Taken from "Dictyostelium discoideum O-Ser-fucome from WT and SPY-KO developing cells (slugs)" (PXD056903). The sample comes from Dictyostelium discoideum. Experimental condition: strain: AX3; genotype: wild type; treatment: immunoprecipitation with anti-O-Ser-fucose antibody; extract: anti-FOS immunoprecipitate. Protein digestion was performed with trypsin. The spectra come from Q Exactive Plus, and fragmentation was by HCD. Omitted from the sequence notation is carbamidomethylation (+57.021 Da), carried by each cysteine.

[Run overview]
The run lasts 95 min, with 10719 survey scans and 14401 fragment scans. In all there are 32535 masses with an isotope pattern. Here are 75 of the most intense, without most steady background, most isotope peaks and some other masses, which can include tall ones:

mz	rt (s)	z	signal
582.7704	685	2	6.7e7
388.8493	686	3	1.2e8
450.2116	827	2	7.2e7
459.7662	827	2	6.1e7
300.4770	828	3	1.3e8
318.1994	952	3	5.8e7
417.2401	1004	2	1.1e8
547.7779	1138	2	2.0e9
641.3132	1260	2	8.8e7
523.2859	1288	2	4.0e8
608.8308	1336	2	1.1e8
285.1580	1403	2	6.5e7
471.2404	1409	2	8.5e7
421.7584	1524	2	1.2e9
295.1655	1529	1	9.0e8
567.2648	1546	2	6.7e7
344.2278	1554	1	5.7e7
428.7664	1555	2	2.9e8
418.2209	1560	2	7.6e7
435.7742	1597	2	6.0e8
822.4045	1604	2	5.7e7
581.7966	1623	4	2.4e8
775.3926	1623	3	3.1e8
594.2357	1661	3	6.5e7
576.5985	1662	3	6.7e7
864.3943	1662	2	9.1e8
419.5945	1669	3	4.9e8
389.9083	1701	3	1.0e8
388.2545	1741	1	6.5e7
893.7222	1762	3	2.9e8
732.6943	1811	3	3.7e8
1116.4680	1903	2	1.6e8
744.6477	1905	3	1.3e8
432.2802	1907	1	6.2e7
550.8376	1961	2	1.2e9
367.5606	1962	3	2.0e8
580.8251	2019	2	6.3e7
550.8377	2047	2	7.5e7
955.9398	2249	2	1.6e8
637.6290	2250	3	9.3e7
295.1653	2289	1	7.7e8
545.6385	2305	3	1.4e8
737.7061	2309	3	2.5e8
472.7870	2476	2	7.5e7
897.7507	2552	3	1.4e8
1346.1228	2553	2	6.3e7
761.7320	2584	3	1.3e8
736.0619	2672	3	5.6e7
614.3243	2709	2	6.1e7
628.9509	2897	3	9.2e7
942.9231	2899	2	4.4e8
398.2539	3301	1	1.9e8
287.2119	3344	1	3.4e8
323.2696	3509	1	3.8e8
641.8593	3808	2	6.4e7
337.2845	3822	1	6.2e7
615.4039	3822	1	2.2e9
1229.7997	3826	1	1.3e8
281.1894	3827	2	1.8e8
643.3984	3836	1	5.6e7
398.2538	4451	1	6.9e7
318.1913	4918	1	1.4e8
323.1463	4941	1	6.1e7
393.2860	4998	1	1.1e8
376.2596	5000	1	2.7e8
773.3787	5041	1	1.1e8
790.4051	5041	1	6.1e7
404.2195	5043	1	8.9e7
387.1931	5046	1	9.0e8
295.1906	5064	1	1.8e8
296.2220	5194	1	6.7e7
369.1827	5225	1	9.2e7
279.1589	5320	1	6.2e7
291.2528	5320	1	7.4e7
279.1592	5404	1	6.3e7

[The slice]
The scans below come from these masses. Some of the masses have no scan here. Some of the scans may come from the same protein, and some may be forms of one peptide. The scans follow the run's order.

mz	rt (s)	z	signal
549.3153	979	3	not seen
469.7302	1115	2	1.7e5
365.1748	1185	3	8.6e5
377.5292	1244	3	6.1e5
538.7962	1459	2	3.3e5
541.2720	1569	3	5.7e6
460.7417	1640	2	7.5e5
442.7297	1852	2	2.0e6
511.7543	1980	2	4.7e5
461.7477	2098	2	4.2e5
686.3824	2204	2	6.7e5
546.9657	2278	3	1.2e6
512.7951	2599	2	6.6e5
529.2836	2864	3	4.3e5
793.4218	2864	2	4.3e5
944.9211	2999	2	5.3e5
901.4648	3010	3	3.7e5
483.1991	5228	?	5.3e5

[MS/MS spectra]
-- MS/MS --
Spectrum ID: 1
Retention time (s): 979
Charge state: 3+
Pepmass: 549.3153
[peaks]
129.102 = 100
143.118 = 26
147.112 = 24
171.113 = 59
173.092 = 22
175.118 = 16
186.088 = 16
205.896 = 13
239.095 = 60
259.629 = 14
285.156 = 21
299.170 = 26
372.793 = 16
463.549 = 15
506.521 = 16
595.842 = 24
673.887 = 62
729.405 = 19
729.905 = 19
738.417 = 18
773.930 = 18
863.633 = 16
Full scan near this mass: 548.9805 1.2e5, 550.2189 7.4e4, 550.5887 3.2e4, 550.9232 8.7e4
Best hit: VAQGVSGSVVDKGSVKK at M+1 (90%)
Source protein: Inosine-5'-monophosphate dehydrogenase (impdh, Q54QQ0)
Assigned peaks: y1 (147.112), y12 2+ (595.842), y14 2+ (673.887), b2 (171.113), b3 (299.170), y1-H2O (129.102), y15-NH3 2+ (729.405), a2 (143.118), internal-QGV (285.156), y15-NH3 2+ M+1 (729.905)

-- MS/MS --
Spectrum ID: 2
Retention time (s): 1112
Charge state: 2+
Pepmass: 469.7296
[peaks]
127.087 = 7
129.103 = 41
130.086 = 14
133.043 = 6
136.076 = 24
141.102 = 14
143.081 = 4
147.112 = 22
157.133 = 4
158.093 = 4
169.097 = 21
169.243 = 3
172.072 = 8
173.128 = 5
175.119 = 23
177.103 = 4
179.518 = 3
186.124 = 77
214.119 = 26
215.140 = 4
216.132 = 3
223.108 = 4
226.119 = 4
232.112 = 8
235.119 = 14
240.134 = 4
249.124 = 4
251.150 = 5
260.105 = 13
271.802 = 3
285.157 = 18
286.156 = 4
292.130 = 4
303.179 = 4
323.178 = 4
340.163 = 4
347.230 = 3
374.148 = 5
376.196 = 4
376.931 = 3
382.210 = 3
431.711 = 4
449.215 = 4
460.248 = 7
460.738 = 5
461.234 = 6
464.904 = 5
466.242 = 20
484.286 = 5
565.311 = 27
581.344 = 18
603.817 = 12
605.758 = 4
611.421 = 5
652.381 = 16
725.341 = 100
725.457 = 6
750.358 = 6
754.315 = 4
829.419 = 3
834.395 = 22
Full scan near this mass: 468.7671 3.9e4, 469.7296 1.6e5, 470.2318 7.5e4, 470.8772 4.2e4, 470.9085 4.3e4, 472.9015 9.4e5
Best hit: NVCVYQR (99%)
Source protein: Asparagine--tRNA ligase, cytoplasmic (asnS1, Q554D9)
Assigned peaks: y1 (175.119), y2 (303.179), y3 (466.242), y4 (565.311), y5 (725.341), b2 (214.119), b3 (374.148), y1-NH3 (158.093), y3-NH3 (449.215), a2 (186.124), internal-VC-CO (232.112), internal-VC (260.105), internal-YQ (292.130), imm(C(cam)) (133.043), imm(Y) (136.076)
Likely also present: NGLAPHLSK [z=2] - y1 (147.112), b2 (172.072), b3 (285.157), y3 (347.230), y4 (484.286), y5 (581.344), y6 (652.381)

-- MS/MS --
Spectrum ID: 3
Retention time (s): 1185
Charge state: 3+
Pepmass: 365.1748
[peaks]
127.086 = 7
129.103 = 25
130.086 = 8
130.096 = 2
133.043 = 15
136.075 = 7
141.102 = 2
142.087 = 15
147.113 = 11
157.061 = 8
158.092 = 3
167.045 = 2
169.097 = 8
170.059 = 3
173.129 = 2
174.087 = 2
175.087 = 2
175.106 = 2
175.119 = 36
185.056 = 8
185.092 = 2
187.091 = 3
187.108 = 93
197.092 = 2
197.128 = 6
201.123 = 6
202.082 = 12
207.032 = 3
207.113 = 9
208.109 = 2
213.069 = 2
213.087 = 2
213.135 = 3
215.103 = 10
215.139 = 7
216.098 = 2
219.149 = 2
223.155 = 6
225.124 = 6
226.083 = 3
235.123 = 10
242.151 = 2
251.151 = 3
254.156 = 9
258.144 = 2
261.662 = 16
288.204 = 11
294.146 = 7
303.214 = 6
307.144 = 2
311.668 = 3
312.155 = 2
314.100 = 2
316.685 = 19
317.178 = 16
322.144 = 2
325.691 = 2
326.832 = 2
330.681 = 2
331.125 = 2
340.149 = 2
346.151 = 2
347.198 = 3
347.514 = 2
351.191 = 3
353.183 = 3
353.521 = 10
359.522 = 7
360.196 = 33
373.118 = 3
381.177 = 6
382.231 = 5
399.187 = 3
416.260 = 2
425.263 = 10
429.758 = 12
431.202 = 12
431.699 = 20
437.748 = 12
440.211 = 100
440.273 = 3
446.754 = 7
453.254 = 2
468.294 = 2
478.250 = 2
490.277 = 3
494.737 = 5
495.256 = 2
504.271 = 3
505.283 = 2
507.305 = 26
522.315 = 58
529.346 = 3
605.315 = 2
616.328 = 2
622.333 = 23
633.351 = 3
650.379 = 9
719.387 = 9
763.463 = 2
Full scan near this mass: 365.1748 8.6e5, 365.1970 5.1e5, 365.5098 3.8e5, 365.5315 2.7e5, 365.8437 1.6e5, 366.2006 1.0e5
Best hit: DVCPDGFKR (99%)
Source protein: Large ribosomal subunit protein eL32 (rpl32, Q55AB5)
Assigned peaks: y1 (175.119), y2 (303.214), y4 (507.305), y4 2+ (254.156), y5 (622.333), y5 2+ (311.668), y6 (719.387), y6 2+ (360.196), y7 2+ (440.211), y8 3+ (326.832), b2 (215.103), y1-NH3 (158.092), y4-NH3 (490.277), y6-H2O 2+ (351.191), y7-H2O 2+ (431.202), y7-NH3 2+ (431.699), b2-H2O (197.092), a2 (187.108), internal-PD-CO (185.092), internal-PD (213.087), internal-CPD (373.118), imm(C(cam)) (133.043)
Likely also present: SNELQPHIR [z=3] - b2 (202.082), y2 (288.204), b3 (331.125), y3 (425.263), y4 (522.315), y5 (650.379), y6 (763.463)

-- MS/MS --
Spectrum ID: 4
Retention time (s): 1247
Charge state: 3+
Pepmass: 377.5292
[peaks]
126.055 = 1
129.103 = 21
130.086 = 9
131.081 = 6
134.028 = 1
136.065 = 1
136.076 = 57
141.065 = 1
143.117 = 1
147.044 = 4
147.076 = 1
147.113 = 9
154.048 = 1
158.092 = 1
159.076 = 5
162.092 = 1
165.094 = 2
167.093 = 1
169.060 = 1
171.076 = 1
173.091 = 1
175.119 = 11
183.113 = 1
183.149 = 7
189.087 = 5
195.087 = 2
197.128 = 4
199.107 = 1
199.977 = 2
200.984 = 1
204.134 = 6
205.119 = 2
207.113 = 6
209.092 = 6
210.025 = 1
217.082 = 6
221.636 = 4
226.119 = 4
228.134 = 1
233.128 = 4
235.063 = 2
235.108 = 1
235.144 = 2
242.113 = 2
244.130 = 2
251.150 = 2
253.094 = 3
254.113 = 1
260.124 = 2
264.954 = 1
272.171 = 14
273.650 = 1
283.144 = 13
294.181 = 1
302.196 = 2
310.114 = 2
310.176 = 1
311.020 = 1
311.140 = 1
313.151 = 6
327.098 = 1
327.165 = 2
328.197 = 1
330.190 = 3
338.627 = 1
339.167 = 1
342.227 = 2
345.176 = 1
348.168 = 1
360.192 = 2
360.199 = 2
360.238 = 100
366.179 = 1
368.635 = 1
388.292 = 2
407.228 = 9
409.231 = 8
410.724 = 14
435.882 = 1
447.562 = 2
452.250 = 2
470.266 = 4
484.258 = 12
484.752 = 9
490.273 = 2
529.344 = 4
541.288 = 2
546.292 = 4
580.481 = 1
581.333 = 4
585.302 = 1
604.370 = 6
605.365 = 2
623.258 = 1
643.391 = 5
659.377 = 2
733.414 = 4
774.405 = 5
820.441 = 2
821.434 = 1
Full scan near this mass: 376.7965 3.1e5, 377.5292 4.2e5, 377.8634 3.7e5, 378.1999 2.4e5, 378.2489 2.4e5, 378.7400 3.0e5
Best hit: YFSETDKIK (98%)
Source protein: Inosine-5'-monophosphate dehydrogenase (impdh, Q54QQ0)
Assigned peaks: y1 (147.113), y3 (388.292), y5 (604.370), y6 (733.414), y7 (820.441), y7 2+ (410.724), y8 2+ (484.258), b2 (311.140), y1-H2O (129.103), y1-NH3 (130.086), a2 (283.144), internal-TDK-H2O (327.165), internal-TDK (345.176), imm(Y) (136.076)

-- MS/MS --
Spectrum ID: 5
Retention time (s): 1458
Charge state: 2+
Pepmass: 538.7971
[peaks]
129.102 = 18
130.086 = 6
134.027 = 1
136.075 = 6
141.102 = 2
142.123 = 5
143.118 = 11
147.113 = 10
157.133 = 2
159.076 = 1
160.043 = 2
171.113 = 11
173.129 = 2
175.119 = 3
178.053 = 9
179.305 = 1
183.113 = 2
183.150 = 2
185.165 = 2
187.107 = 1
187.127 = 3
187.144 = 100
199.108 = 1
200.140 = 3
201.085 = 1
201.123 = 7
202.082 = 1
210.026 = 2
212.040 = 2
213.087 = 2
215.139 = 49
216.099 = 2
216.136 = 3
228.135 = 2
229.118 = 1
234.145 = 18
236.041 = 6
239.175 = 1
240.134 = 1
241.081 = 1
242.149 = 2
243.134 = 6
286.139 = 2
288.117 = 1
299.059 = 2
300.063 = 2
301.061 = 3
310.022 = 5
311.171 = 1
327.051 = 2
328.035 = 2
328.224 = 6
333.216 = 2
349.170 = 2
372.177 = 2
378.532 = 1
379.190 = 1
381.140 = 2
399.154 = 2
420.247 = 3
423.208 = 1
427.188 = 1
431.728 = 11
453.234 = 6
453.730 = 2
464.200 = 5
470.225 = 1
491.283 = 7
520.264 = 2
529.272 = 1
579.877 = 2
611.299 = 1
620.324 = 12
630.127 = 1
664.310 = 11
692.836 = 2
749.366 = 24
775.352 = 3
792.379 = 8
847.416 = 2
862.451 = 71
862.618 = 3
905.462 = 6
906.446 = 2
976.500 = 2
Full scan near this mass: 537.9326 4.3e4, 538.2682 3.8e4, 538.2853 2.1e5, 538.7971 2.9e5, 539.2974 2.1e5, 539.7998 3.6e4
Best hit: TIIEEASVSK (99%)
Source protein: Asparagine--tRNA ligase, cytoplasmic (asnS1, Q554D9)
Assigned peaks: y1 (147.113), y2 (234.145), y3 (333.216), y4 (420.247), y5 (491.283), y6 (620.324), y7 (749.366), y8 (862.451), y8 2+ (431.728), b2 (215.139), b3 (328.224), y1-H2O (129.102), y1-NH3 (130.086), y2-H2O (216.136), a2 (187.144), internal-AS (159.076), internal-SV (187.107), internal-EA (201.085), internal-IE (243.134), internal-EAS (288.117), internal-IEE (372.177)

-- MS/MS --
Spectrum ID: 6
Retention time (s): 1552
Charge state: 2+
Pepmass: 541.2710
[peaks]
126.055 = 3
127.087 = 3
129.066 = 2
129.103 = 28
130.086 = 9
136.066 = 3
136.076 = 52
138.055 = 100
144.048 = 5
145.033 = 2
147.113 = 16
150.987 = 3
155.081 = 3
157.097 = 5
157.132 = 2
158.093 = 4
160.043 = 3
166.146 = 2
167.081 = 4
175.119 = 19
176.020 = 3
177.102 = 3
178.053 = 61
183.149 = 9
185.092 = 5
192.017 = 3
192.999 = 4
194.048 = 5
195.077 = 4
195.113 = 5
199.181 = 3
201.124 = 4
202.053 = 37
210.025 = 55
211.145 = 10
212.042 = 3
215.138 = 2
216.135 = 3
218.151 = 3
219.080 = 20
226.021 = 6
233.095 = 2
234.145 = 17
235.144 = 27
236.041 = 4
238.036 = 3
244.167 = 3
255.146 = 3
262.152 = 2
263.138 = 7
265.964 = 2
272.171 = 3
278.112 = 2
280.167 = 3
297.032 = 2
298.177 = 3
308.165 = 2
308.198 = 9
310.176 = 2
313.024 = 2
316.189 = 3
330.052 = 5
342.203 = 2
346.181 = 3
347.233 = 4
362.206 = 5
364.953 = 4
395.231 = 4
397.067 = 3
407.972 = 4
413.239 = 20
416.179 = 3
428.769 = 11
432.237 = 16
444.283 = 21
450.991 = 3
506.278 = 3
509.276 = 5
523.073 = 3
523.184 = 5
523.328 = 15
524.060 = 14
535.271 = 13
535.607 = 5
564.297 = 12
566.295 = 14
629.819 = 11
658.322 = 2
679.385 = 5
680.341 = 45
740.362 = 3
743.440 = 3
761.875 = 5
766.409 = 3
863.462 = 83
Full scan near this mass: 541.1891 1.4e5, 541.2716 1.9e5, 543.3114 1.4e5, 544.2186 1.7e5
Best hit: AM[Oxidation]PSIGFGSAK (99%)
Source protein: Large ribosomal subunit protein eL32 (rpl32, Q55AB5)
Assigned peaks: y1 (147.113), y2 (218.151), y4 (362.206), y5 (509.276), y6 (566.295), y7 (679.385), y8 (766.409), y9 (863.462), y9 2+ (432.237), b2 (219.080), y1-H2O (129.103), y1-NH3 (130.086), y2-NH3 (201.124), b2-CH4SO (155.081)

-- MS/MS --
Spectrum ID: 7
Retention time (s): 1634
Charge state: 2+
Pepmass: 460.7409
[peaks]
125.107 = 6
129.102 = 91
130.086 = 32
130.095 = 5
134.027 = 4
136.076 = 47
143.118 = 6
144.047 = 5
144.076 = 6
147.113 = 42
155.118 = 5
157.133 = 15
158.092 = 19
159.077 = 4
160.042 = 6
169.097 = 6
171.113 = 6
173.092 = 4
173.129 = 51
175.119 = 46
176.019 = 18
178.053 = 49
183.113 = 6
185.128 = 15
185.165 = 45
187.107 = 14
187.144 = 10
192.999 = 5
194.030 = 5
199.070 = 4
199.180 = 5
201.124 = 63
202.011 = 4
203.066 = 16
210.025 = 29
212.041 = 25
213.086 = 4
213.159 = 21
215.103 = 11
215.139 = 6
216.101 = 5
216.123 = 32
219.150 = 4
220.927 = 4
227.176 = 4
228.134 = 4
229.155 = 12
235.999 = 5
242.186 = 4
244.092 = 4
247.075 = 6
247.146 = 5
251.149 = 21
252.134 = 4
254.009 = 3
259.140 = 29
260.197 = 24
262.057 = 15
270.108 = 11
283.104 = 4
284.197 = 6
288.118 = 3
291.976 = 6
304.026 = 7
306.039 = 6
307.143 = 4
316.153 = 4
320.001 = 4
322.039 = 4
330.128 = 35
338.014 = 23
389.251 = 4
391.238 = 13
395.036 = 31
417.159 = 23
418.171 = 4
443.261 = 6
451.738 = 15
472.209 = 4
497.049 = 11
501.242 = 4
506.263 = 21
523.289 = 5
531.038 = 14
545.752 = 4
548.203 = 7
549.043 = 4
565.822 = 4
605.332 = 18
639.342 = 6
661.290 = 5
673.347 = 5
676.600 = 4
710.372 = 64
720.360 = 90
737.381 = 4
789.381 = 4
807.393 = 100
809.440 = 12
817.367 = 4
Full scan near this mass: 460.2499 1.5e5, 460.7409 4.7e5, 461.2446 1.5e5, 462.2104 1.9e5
Best hit: LSDVDMIK (99%)
Source protein: Inosine-5'-monophosphate dehydrogenase (impdh, Q54QQ0)
Assigned peaks: y1 (147.113), y2 (260.197), y3 (391.238), y4 (506.263), y5 (605.332), y6 (720.360), y7 (807.393), b2 (201.124), b3 (316.153), b6 (661.290), y1-H2O (129.102), y1-NH3 (130.086), y2-H2O (242.186), y7-H2O (789.381), b2-H2O (183.113), a2 (173.129), precursor-H2O 2+ (451.738), internal-DVD (330.128), internal-SDVD (417.159)

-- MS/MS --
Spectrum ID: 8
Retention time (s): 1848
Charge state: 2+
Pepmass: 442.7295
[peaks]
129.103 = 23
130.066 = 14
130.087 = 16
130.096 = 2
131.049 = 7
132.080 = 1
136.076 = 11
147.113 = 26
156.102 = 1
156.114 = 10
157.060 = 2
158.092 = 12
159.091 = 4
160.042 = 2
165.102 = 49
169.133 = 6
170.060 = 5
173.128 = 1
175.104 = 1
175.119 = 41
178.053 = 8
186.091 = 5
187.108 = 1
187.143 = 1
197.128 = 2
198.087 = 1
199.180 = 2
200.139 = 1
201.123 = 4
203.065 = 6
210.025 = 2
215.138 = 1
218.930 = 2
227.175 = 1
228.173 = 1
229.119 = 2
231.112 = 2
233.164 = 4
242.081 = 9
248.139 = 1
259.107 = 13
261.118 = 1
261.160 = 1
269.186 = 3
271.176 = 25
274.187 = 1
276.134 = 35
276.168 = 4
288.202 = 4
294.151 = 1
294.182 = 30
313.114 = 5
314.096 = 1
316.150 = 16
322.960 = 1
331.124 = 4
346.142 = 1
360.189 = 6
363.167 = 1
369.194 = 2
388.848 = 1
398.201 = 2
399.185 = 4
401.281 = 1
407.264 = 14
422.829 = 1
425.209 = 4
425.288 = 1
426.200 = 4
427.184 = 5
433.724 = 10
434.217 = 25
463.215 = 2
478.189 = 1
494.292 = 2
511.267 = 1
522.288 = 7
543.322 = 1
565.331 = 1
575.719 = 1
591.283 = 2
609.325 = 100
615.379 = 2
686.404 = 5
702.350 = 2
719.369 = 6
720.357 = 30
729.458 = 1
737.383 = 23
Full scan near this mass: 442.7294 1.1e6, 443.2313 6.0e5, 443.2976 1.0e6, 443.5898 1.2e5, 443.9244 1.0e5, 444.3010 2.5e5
Best hit: FQSDLFK (99%)
Source protein: Large ribosomal subunit protein eL32 (rpl32, Q55AB5)
Assigned peaks: y1 (147.113), y2 (294.182), y3 (407.264), y4 (522.288), y5 (609.325), y6 (737.383), y6 2+ (369.194), b2 (276.134), b3 (363.167), b4 (478.189), b5 (591.283), y1-H2O (129.103), y1-NH3 (130.087), y6-H2O (719.369), y6-NH3 (720.357), y6-H2O 2+ (360.189), b2-NH3 (259.107), b3-NH3 (346.142), a2 (248.139), precursor-H2O 2+ (433.724), precursor-NH3 2+ (434.217), internal-DL-CO (201.123), internal-SD (203.065), internal-DL (229.119), internal-LF-CO (233.164), internal-LF (261.160), internal-QSD-H2O (313.114), internal-SDL (316.150), internal-QSD (331.124)

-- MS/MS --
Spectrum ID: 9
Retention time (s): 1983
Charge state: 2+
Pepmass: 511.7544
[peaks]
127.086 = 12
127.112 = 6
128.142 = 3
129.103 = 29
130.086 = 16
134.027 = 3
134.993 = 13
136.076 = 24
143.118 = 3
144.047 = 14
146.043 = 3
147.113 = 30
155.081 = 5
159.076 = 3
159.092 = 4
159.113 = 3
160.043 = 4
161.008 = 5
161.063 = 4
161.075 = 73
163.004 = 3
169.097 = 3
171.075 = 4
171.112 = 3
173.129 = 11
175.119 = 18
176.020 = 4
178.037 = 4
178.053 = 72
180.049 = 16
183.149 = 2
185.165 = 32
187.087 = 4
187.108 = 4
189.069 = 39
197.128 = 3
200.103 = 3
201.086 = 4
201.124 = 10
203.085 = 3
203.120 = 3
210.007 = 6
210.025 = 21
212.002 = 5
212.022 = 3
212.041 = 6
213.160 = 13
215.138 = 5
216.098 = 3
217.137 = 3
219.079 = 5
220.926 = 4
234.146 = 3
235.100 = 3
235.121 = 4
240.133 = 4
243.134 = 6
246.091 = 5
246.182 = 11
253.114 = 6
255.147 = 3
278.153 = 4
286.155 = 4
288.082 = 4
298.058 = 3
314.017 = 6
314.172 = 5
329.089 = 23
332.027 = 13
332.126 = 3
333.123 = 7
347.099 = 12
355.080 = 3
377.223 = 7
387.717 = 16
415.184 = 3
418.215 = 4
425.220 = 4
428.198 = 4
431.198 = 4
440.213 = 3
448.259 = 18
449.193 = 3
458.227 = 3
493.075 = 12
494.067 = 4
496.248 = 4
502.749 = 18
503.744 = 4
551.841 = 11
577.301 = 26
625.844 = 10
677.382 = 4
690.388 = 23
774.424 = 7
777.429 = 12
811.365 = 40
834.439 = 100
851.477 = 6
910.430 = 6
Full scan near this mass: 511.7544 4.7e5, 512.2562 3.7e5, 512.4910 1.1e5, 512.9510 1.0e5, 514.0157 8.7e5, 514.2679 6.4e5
Best hit: GMGSLEAMVK (99%)
Source protein: Inosine-5'-monophosphate dehydrogenase (impdh, Q54QQ0)
Assigned peaks: y1 (147.113), y2 (246.182), y3 (377.223), y4 (448.259), y5 (577.301), y6 (690.388), y8 (834.439), b2 (189.069), b3 (246.091), b4 (333.123), y1-H2O (129.103), y1-NH3 (130.086), b5-H2O (428.198), a2 (161.075), precursor-H2O 2+ (502.749), internal-LEA (314.172), internal-EAM (332.126), internal-EAMV (431.198)

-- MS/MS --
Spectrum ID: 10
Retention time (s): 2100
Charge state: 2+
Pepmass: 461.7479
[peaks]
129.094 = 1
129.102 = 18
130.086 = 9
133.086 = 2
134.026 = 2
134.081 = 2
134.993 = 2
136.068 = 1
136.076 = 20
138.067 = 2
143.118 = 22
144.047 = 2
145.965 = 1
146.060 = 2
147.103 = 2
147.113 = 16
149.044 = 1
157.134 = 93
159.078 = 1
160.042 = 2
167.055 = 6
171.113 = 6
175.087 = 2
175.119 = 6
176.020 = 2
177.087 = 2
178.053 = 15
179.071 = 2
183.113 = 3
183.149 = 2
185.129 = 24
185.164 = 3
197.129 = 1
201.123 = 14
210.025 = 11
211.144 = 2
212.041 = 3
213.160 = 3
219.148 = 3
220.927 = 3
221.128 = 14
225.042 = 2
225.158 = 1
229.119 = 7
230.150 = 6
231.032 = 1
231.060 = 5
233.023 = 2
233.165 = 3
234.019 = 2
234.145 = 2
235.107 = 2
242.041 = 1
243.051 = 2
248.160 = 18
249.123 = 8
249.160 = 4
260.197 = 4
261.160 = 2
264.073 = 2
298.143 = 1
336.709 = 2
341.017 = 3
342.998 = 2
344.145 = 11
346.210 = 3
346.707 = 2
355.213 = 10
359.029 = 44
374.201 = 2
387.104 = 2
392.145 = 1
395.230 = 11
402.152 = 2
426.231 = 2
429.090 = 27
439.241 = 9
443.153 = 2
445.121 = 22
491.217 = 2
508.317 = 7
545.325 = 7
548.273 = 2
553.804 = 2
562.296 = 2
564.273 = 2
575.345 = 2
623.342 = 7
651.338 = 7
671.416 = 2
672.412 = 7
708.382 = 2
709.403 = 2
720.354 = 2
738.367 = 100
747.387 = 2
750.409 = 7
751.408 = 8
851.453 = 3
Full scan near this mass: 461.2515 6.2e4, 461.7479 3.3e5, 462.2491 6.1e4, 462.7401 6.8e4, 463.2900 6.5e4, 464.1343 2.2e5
Best hit: AIDDLFTK (99%)
Source protein: Asparagine--tRNA ligase, cytoplasmic (asnS1, Q554D9)
Assigned peaks: y1 (147.113), y2 (248.160), y3 (395.230), y4 (508.317), y5 (623.342), y6 (738.367), y7 (851.453), y7 2+ (426.231), b2 (185.129), y1-H2O (129.102), y1-NH3 (130.086), y2-H2O (230.150), y6-H2O (720.354), a2 (157.134), internal-ID-CO (201.123), internal-FT-CO (221.128), internal-ID (229.119), internal-DD (231.060), internal-LF-CO (233.165), internal-FT (249.123), internal-LF (261.160), internal-IDD (344.145), internal-DDLF (491.217)

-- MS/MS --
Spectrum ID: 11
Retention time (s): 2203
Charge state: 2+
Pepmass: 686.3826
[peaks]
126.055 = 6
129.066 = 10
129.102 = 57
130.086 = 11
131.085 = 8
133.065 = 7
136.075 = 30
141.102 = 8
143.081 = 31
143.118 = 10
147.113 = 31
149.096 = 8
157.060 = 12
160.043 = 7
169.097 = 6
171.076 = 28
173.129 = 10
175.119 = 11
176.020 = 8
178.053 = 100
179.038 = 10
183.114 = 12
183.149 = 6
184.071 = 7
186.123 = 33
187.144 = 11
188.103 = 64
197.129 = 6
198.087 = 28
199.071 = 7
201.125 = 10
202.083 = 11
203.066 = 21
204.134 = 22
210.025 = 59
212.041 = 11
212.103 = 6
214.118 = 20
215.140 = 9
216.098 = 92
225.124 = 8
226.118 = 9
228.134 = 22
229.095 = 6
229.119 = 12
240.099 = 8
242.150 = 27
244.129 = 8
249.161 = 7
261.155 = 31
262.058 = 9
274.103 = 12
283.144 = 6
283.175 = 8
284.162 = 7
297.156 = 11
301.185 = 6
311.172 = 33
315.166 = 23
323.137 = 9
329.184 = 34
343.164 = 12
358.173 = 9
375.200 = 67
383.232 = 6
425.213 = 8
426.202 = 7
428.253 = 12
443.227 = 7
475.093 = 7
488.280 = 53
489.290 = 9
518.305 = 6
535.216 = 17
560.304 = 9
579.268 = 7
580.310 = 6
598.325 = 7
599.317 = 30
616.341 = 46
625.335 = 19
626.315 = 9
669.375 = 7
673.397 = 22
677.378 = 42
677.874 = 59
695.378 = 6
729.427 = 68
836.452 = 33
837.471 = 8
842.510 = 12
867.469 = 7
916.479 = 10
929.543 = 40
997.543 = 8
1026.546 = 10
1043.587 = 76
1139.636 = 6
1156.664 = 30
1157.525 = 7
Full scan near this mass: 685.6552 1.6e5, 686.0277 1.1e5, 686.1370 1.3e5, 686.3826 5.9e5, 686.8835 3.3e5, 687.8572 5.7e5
Best hit: NTLNSLIQLNNK (99%)
Source protein: Transcription initiation factor IIA subunit 1 (gtf2a1, Q54G80)
Assigned peaks: y1 (147.113), y2 (261.155), y3 (375.200), y4 (488.280), y5 (616.341), y6 (729.427), y7 (842.510), y8 (929.543), y9 (1043.587), y10 (1156.664), b2 (216.098), b3 (329.184), b4 (443.227), y1-H2O (129.102), y1-NH3 (130.086), y2-NH3 (244.129), y3-NH3 (358.173), y5-NH3 (599.317), y9-NH3 (1026.546), y10-NH3 (1139.636), b2-H2O (198.087), b2-NH3 (199.071), b3-H2O (311.172), b4-H2O (425.213), b4-NH3 (426.202), b6-H2O (625.335), b6-NH3 (626.315), b8-NH3 (867.469), a2 (188.103), a3 (301.185), precursor-H2O 2+ (677.378), precursor-NH3 2+ (677.874), internal-SL-CO (173.129), internal-SL-H2O (183.114), internal-NS-H2O (184.071), internal-TL-CO (187.144), internal-TL-H2O (197.129), internal-SL (201.125), internal-NS (202.083), internal-TL (215.140), internal-LN (228.134), internal-NN (229.095), internal-IQ (242.150), internal-LNS-H2O (297.156), internal-LNS (315.166), internal-LNSL (428.253)

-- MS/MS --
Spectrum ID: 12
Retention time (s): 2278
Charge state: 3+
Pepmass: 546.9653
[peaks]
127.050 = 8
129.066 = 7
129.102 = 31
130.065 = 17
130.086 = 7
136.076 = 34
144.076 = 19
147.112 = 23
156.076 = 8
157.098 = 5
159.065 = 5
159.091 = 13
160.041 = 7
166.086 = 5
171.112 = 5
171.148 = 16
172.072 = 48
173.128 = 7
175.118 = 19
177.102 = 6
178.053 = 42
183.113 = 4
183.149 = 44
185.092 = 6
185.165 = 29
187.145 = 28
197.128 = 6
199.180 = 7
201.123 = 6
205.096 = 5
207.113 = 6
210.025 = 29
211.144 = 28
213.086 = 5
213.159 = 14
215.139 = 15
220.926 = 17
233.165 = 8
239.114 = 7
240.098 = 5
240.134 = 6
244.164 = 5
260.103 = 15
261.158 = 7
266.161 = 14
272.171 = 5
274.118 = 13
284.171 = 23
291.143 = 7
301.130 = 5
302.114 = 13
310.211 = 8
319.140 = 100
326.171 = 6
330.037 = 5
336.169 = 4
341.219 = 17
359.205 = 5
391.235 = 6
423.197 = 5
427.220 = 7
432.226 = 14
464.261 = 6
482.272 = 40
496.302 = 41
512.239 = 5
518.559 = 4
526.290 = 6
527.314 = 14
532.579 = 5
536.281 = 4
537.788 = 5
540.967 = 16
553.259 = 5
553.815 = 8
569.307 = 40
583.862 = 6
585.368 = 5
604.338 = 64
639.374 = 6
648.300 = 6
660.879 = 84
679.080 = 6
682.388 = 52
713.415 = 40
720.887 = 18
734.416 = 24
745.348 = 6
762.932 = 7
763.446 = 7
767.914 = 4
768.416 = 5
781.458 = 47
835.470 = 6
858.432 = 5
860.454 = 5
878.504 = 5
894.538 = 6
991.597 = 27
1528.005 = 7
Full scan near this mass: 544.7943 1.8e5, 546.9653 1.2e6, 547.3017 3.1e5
Best hit: NGFITDPIVLSPTHK (99%)
Source protein: Inosine-5'-monophosphate dehydrogenase (impdh, Q54QQ0)
Assigned peaks: y1 (147.112), y2 (284.171), y4 (482.272), y5 (569.307), y6 (682.388), y7 (781.458), y7 2+ (391.235), y8 (894.538), y9 (991.597), y9 2+ (496.302), y10 2+ (553.815), y11 2+ (604.338), y12 2+ (660.879), y13 2+ (734.416), y14 2+ (762.932), b2 (172.072), b3 (319.140), b4 (432.226), b6 (648.300), b7 (745.348), b8 (858.432), y1-H2O (129.102), y1-NH3 (130.086), y2-H2O (266.161), y4-H2O (464.261), y7-H2O (763.446), b3-H2O (301.130), b3-NH3 (302.114), a2 (144.076), a3 (291.143), precursor-H2O 3+ (540.967), internal-SP-CO (157.098), internal-LS-CO (173.128), internal-GF-CO (177.102), internal-LS-H2O (183.113), internal-PI-CO (183.149), internal-SP (185.092), internal-IV-CO (185.165), internal-IT-CO (187.145), internal-IT-H2O (197.128), internal-LS (201.123), internal-GF (205.096), internal-PI (211.144), internal-DP (213.086), internal-IV (213.159), internal-IT (215.139), internal-FI-CO (233.165), internal-TH (239.114), internal-FI (261.158), internal-PIV (310.211), internal-DPI (326.171), internal-PTH (336.169), internal-SPTH (423.197), internal-ITDP (427.220)

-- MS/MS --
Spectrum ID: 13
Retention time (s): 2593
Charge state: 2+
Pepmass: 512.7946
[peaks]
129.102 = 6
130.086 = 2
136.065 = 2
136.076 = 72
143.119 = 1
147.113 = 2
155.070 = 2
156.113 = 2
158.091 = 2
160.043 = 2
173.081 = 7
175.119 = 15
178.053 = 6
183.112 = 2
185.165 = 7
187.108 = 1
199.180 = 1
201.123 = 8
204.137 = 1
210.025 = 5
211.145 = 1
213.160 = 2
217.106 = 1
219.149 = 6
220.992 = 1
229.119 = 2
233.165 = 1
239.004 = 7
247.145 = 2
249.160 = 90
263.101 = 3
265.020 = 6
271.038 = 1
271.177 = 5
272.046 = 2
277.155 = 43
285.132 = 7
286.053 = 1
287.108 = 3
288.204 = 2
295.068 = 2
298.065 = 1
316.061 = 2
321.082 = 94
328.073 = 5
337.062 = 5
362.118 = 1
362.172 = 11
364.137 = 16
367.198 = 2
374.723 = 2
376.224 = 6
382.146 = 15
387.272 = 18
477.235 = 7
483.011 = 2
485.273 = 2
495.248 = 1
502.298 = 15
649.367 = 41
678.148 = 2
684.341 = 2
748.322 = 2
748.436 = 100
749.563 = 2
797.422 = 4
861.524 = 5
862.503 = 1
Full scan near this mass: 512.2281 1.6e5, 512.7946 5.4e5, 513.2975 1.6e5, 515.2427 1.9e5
Best hit: YIVFDVIR (99%)
Source protein: Transcription initiation factor IIA subunit 1 (gtf2a1, Q54G80)
Assigned peaks: y1 (175.119), y2 (288.204), y3 (387.272), y4 (502.298), y5 (649.367), y6 (748.436), y6 2+ (374.723), y7 (861.524), b2 (277.155), b3 (376.224), y1-NH3 (158.091), y2-NH3 (271.177), y4-NH3 (485.273), a2 (249.160), internal-IV-CO (185.165), internal-IV (213.160), internal-VF-CO (219.149), internal-VF (247.145), internal-FD (263.101), internal-VFD (362.172), imm(Y) (136.076)

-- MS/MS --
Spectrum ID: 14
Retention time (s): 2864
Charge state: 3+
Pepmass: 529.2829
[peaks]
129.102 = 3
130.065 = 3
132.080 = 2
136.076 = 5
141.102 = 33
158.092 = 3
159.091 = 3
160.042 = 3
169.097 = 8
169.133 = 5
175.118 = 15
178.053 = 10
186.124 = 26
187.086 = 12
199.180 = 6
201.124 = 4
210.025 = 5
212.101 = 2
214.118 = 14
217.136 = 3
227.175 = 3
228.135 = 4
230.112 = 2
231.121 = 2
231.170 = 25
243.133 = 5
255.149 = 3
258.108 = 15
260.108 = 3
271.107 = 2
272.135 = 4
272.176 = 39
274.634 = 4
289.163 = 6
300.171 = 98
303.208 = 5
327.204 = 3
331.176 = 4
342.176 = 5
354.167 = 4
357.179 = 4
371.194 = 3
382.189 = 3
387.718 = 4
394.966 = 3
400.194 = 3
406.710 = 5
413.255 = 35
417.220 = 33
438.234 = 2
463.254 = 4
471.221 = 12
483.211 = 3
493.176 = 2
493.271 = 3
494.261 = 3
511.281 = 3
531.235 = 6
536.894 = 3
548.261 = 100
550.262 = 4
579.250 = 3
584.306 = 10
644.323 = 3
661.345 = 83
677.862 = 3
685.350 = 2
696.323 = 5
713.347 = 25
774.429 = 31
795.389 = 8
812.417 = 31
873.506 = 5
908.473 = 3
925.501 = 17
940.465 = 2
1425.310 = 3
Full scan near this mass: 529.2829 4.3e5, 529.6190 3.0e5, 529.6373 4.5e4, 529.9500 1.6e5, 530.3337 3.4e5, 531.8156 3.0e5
Best hit: NVQELEVLLMQNR (99%)
Source protein: Large ribosomal subunit protein eL32 (rpl32, Q55AB5)
Assigned peaks: y1 (175.118), y2 (289.163), y3 (417.220), y4 (548.261), y4 2+ (274.634), y5 (661.345), y5 2+ (331.176), y6 (774.429), y6 2+ (387.718), y7 (873.506), b2 (214.118), b3 (342.176), b4 (471.221), b5 (584.306), b6 (713.347), b7 (812.417), b8 (925.501), y1-NH3 (158.092), y2-NH3 (272.135), y3-NH3 (400.194), y4-NH3 (531.235), y5-NH3 (644.323), y11-H2O 2+ (677.862), b6-NH3 (696.323), b7-NH3 (795.389), b8-NH3 (908.473), a2 (186.124), a6 (685.350), internal-LL-CO (199.180), internal-LL (227.175), internal-VQ (228.135), internal-QE-CO (230.112), internal-EL (243.133), internal-QE (258.108), internal-MQ (260.108), internal-VQE (357.179), internal-QEL (371.194)

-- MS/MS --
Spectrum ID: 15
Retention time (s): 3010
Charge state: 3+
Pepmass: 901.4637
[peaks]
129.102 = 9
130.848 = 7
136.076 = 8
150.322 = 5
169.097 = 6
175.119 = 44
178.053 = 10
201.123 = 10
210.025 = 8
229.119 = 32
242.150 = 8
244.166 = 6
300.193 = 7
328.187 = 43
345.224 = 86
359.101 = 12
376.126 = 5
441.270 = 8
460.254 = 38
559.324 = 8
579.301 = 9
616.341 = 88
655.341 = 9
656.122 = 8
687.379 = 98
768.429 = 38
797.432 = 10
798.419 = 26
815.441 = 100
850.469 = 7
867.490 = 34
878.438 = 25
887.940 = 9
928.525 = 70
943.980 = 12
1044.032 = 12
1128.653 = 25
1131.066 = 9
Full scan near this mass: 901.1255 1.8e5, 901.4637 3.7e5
Best hit: IDVIGGNVVTTSQCESLIQAGVDGLR at M+1 (98%)
Source protein: Inosine-5'-monophosphate dehydrogenase (impdh, Q54QQ0)
Assigned peaks: y1 (175.119), y3 (345.224), y4 (460.254), y5 (559.324), y6 (616.341), y7 (687.379), y8 (815.441), y9 (928.525), y11 (1128.653), y22 2+ (1131.066), b2 (229.119), b3 (328.187), b4 (441.270), b8 (768.429), b9 (867.490), y8-H2O (797.432), y8-NH3 (798.419), b9-NH3 (850.469), a2 (201.123), a3 (300.193), internal-IQ (242.150)

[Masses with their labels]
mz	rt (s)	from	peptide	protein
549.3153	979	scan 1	VAQGVSGSVVDKGSVKK at M+1	impdh
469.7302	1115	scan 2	NVCVYQR	asnS1
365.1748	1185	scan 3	DVCPDGFKR	rpl32
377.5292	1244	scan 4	YFSETDKIK	impdh
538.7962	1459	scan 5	TIIEEASVSK	asnS1
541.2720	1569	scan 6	AM[Oxidation]PSIGFGSAK	rpl32
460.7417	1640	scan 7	LSDVDMIK	impdh
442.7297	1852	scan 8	FQSDLFK	rpl32
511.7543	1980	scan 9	GMGSLEAMVK	impdh
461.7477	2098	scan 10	AIDDLFTK	asnS1
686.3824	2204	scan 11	NTLNSLIQLNNK	gtf2a1
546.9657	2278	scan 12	NGFITDPIVLSPTHK	impdh
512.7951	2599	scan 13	YIVFDVIR	gtf2a1
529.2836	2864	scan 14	NVQELEVLLMQNR	rpl32
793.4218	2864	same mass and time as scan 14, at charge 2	NVQELEVLLMQNR	rpl32
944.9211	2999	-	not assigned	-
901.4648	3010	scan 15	IDVIGGNVVTTSQCESLIQAGVDGLR at M+1	impdh
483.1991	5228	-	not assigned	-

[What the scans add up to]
- Scans 1, 4, 7, 9, 12 and 15: 6 peptides of Inosine-5'-monophosphate dehydrogenase (impdh, Q54QQ0). These scans cover residues 118-140, 300-325, 416-425 and 431-456 of its 515 residues.
- Scans 2, 5 and 10: 3 peptides of Asparagine--tRNA ligase, cytoplasmic (asnS1, Q554D9). These scans cover residues 35-44, 122-129 and 640-646 of its 653 residues.
- Scans 3, 6, 8 and 14: 4 peptides of Large ribosomal subunit protein eL32 (rpl32, Q55AB5). These scans cover residues 21-27, 52-62, 66-74 and 79-91 of its 133 residues.
- Scans 11 and 13: 2 peptides of Transcription initiation factor IIA subunit 1 (gtf2a1, Q54G80). These scans cover residues 9-16 and 85-96 of its 310 residues.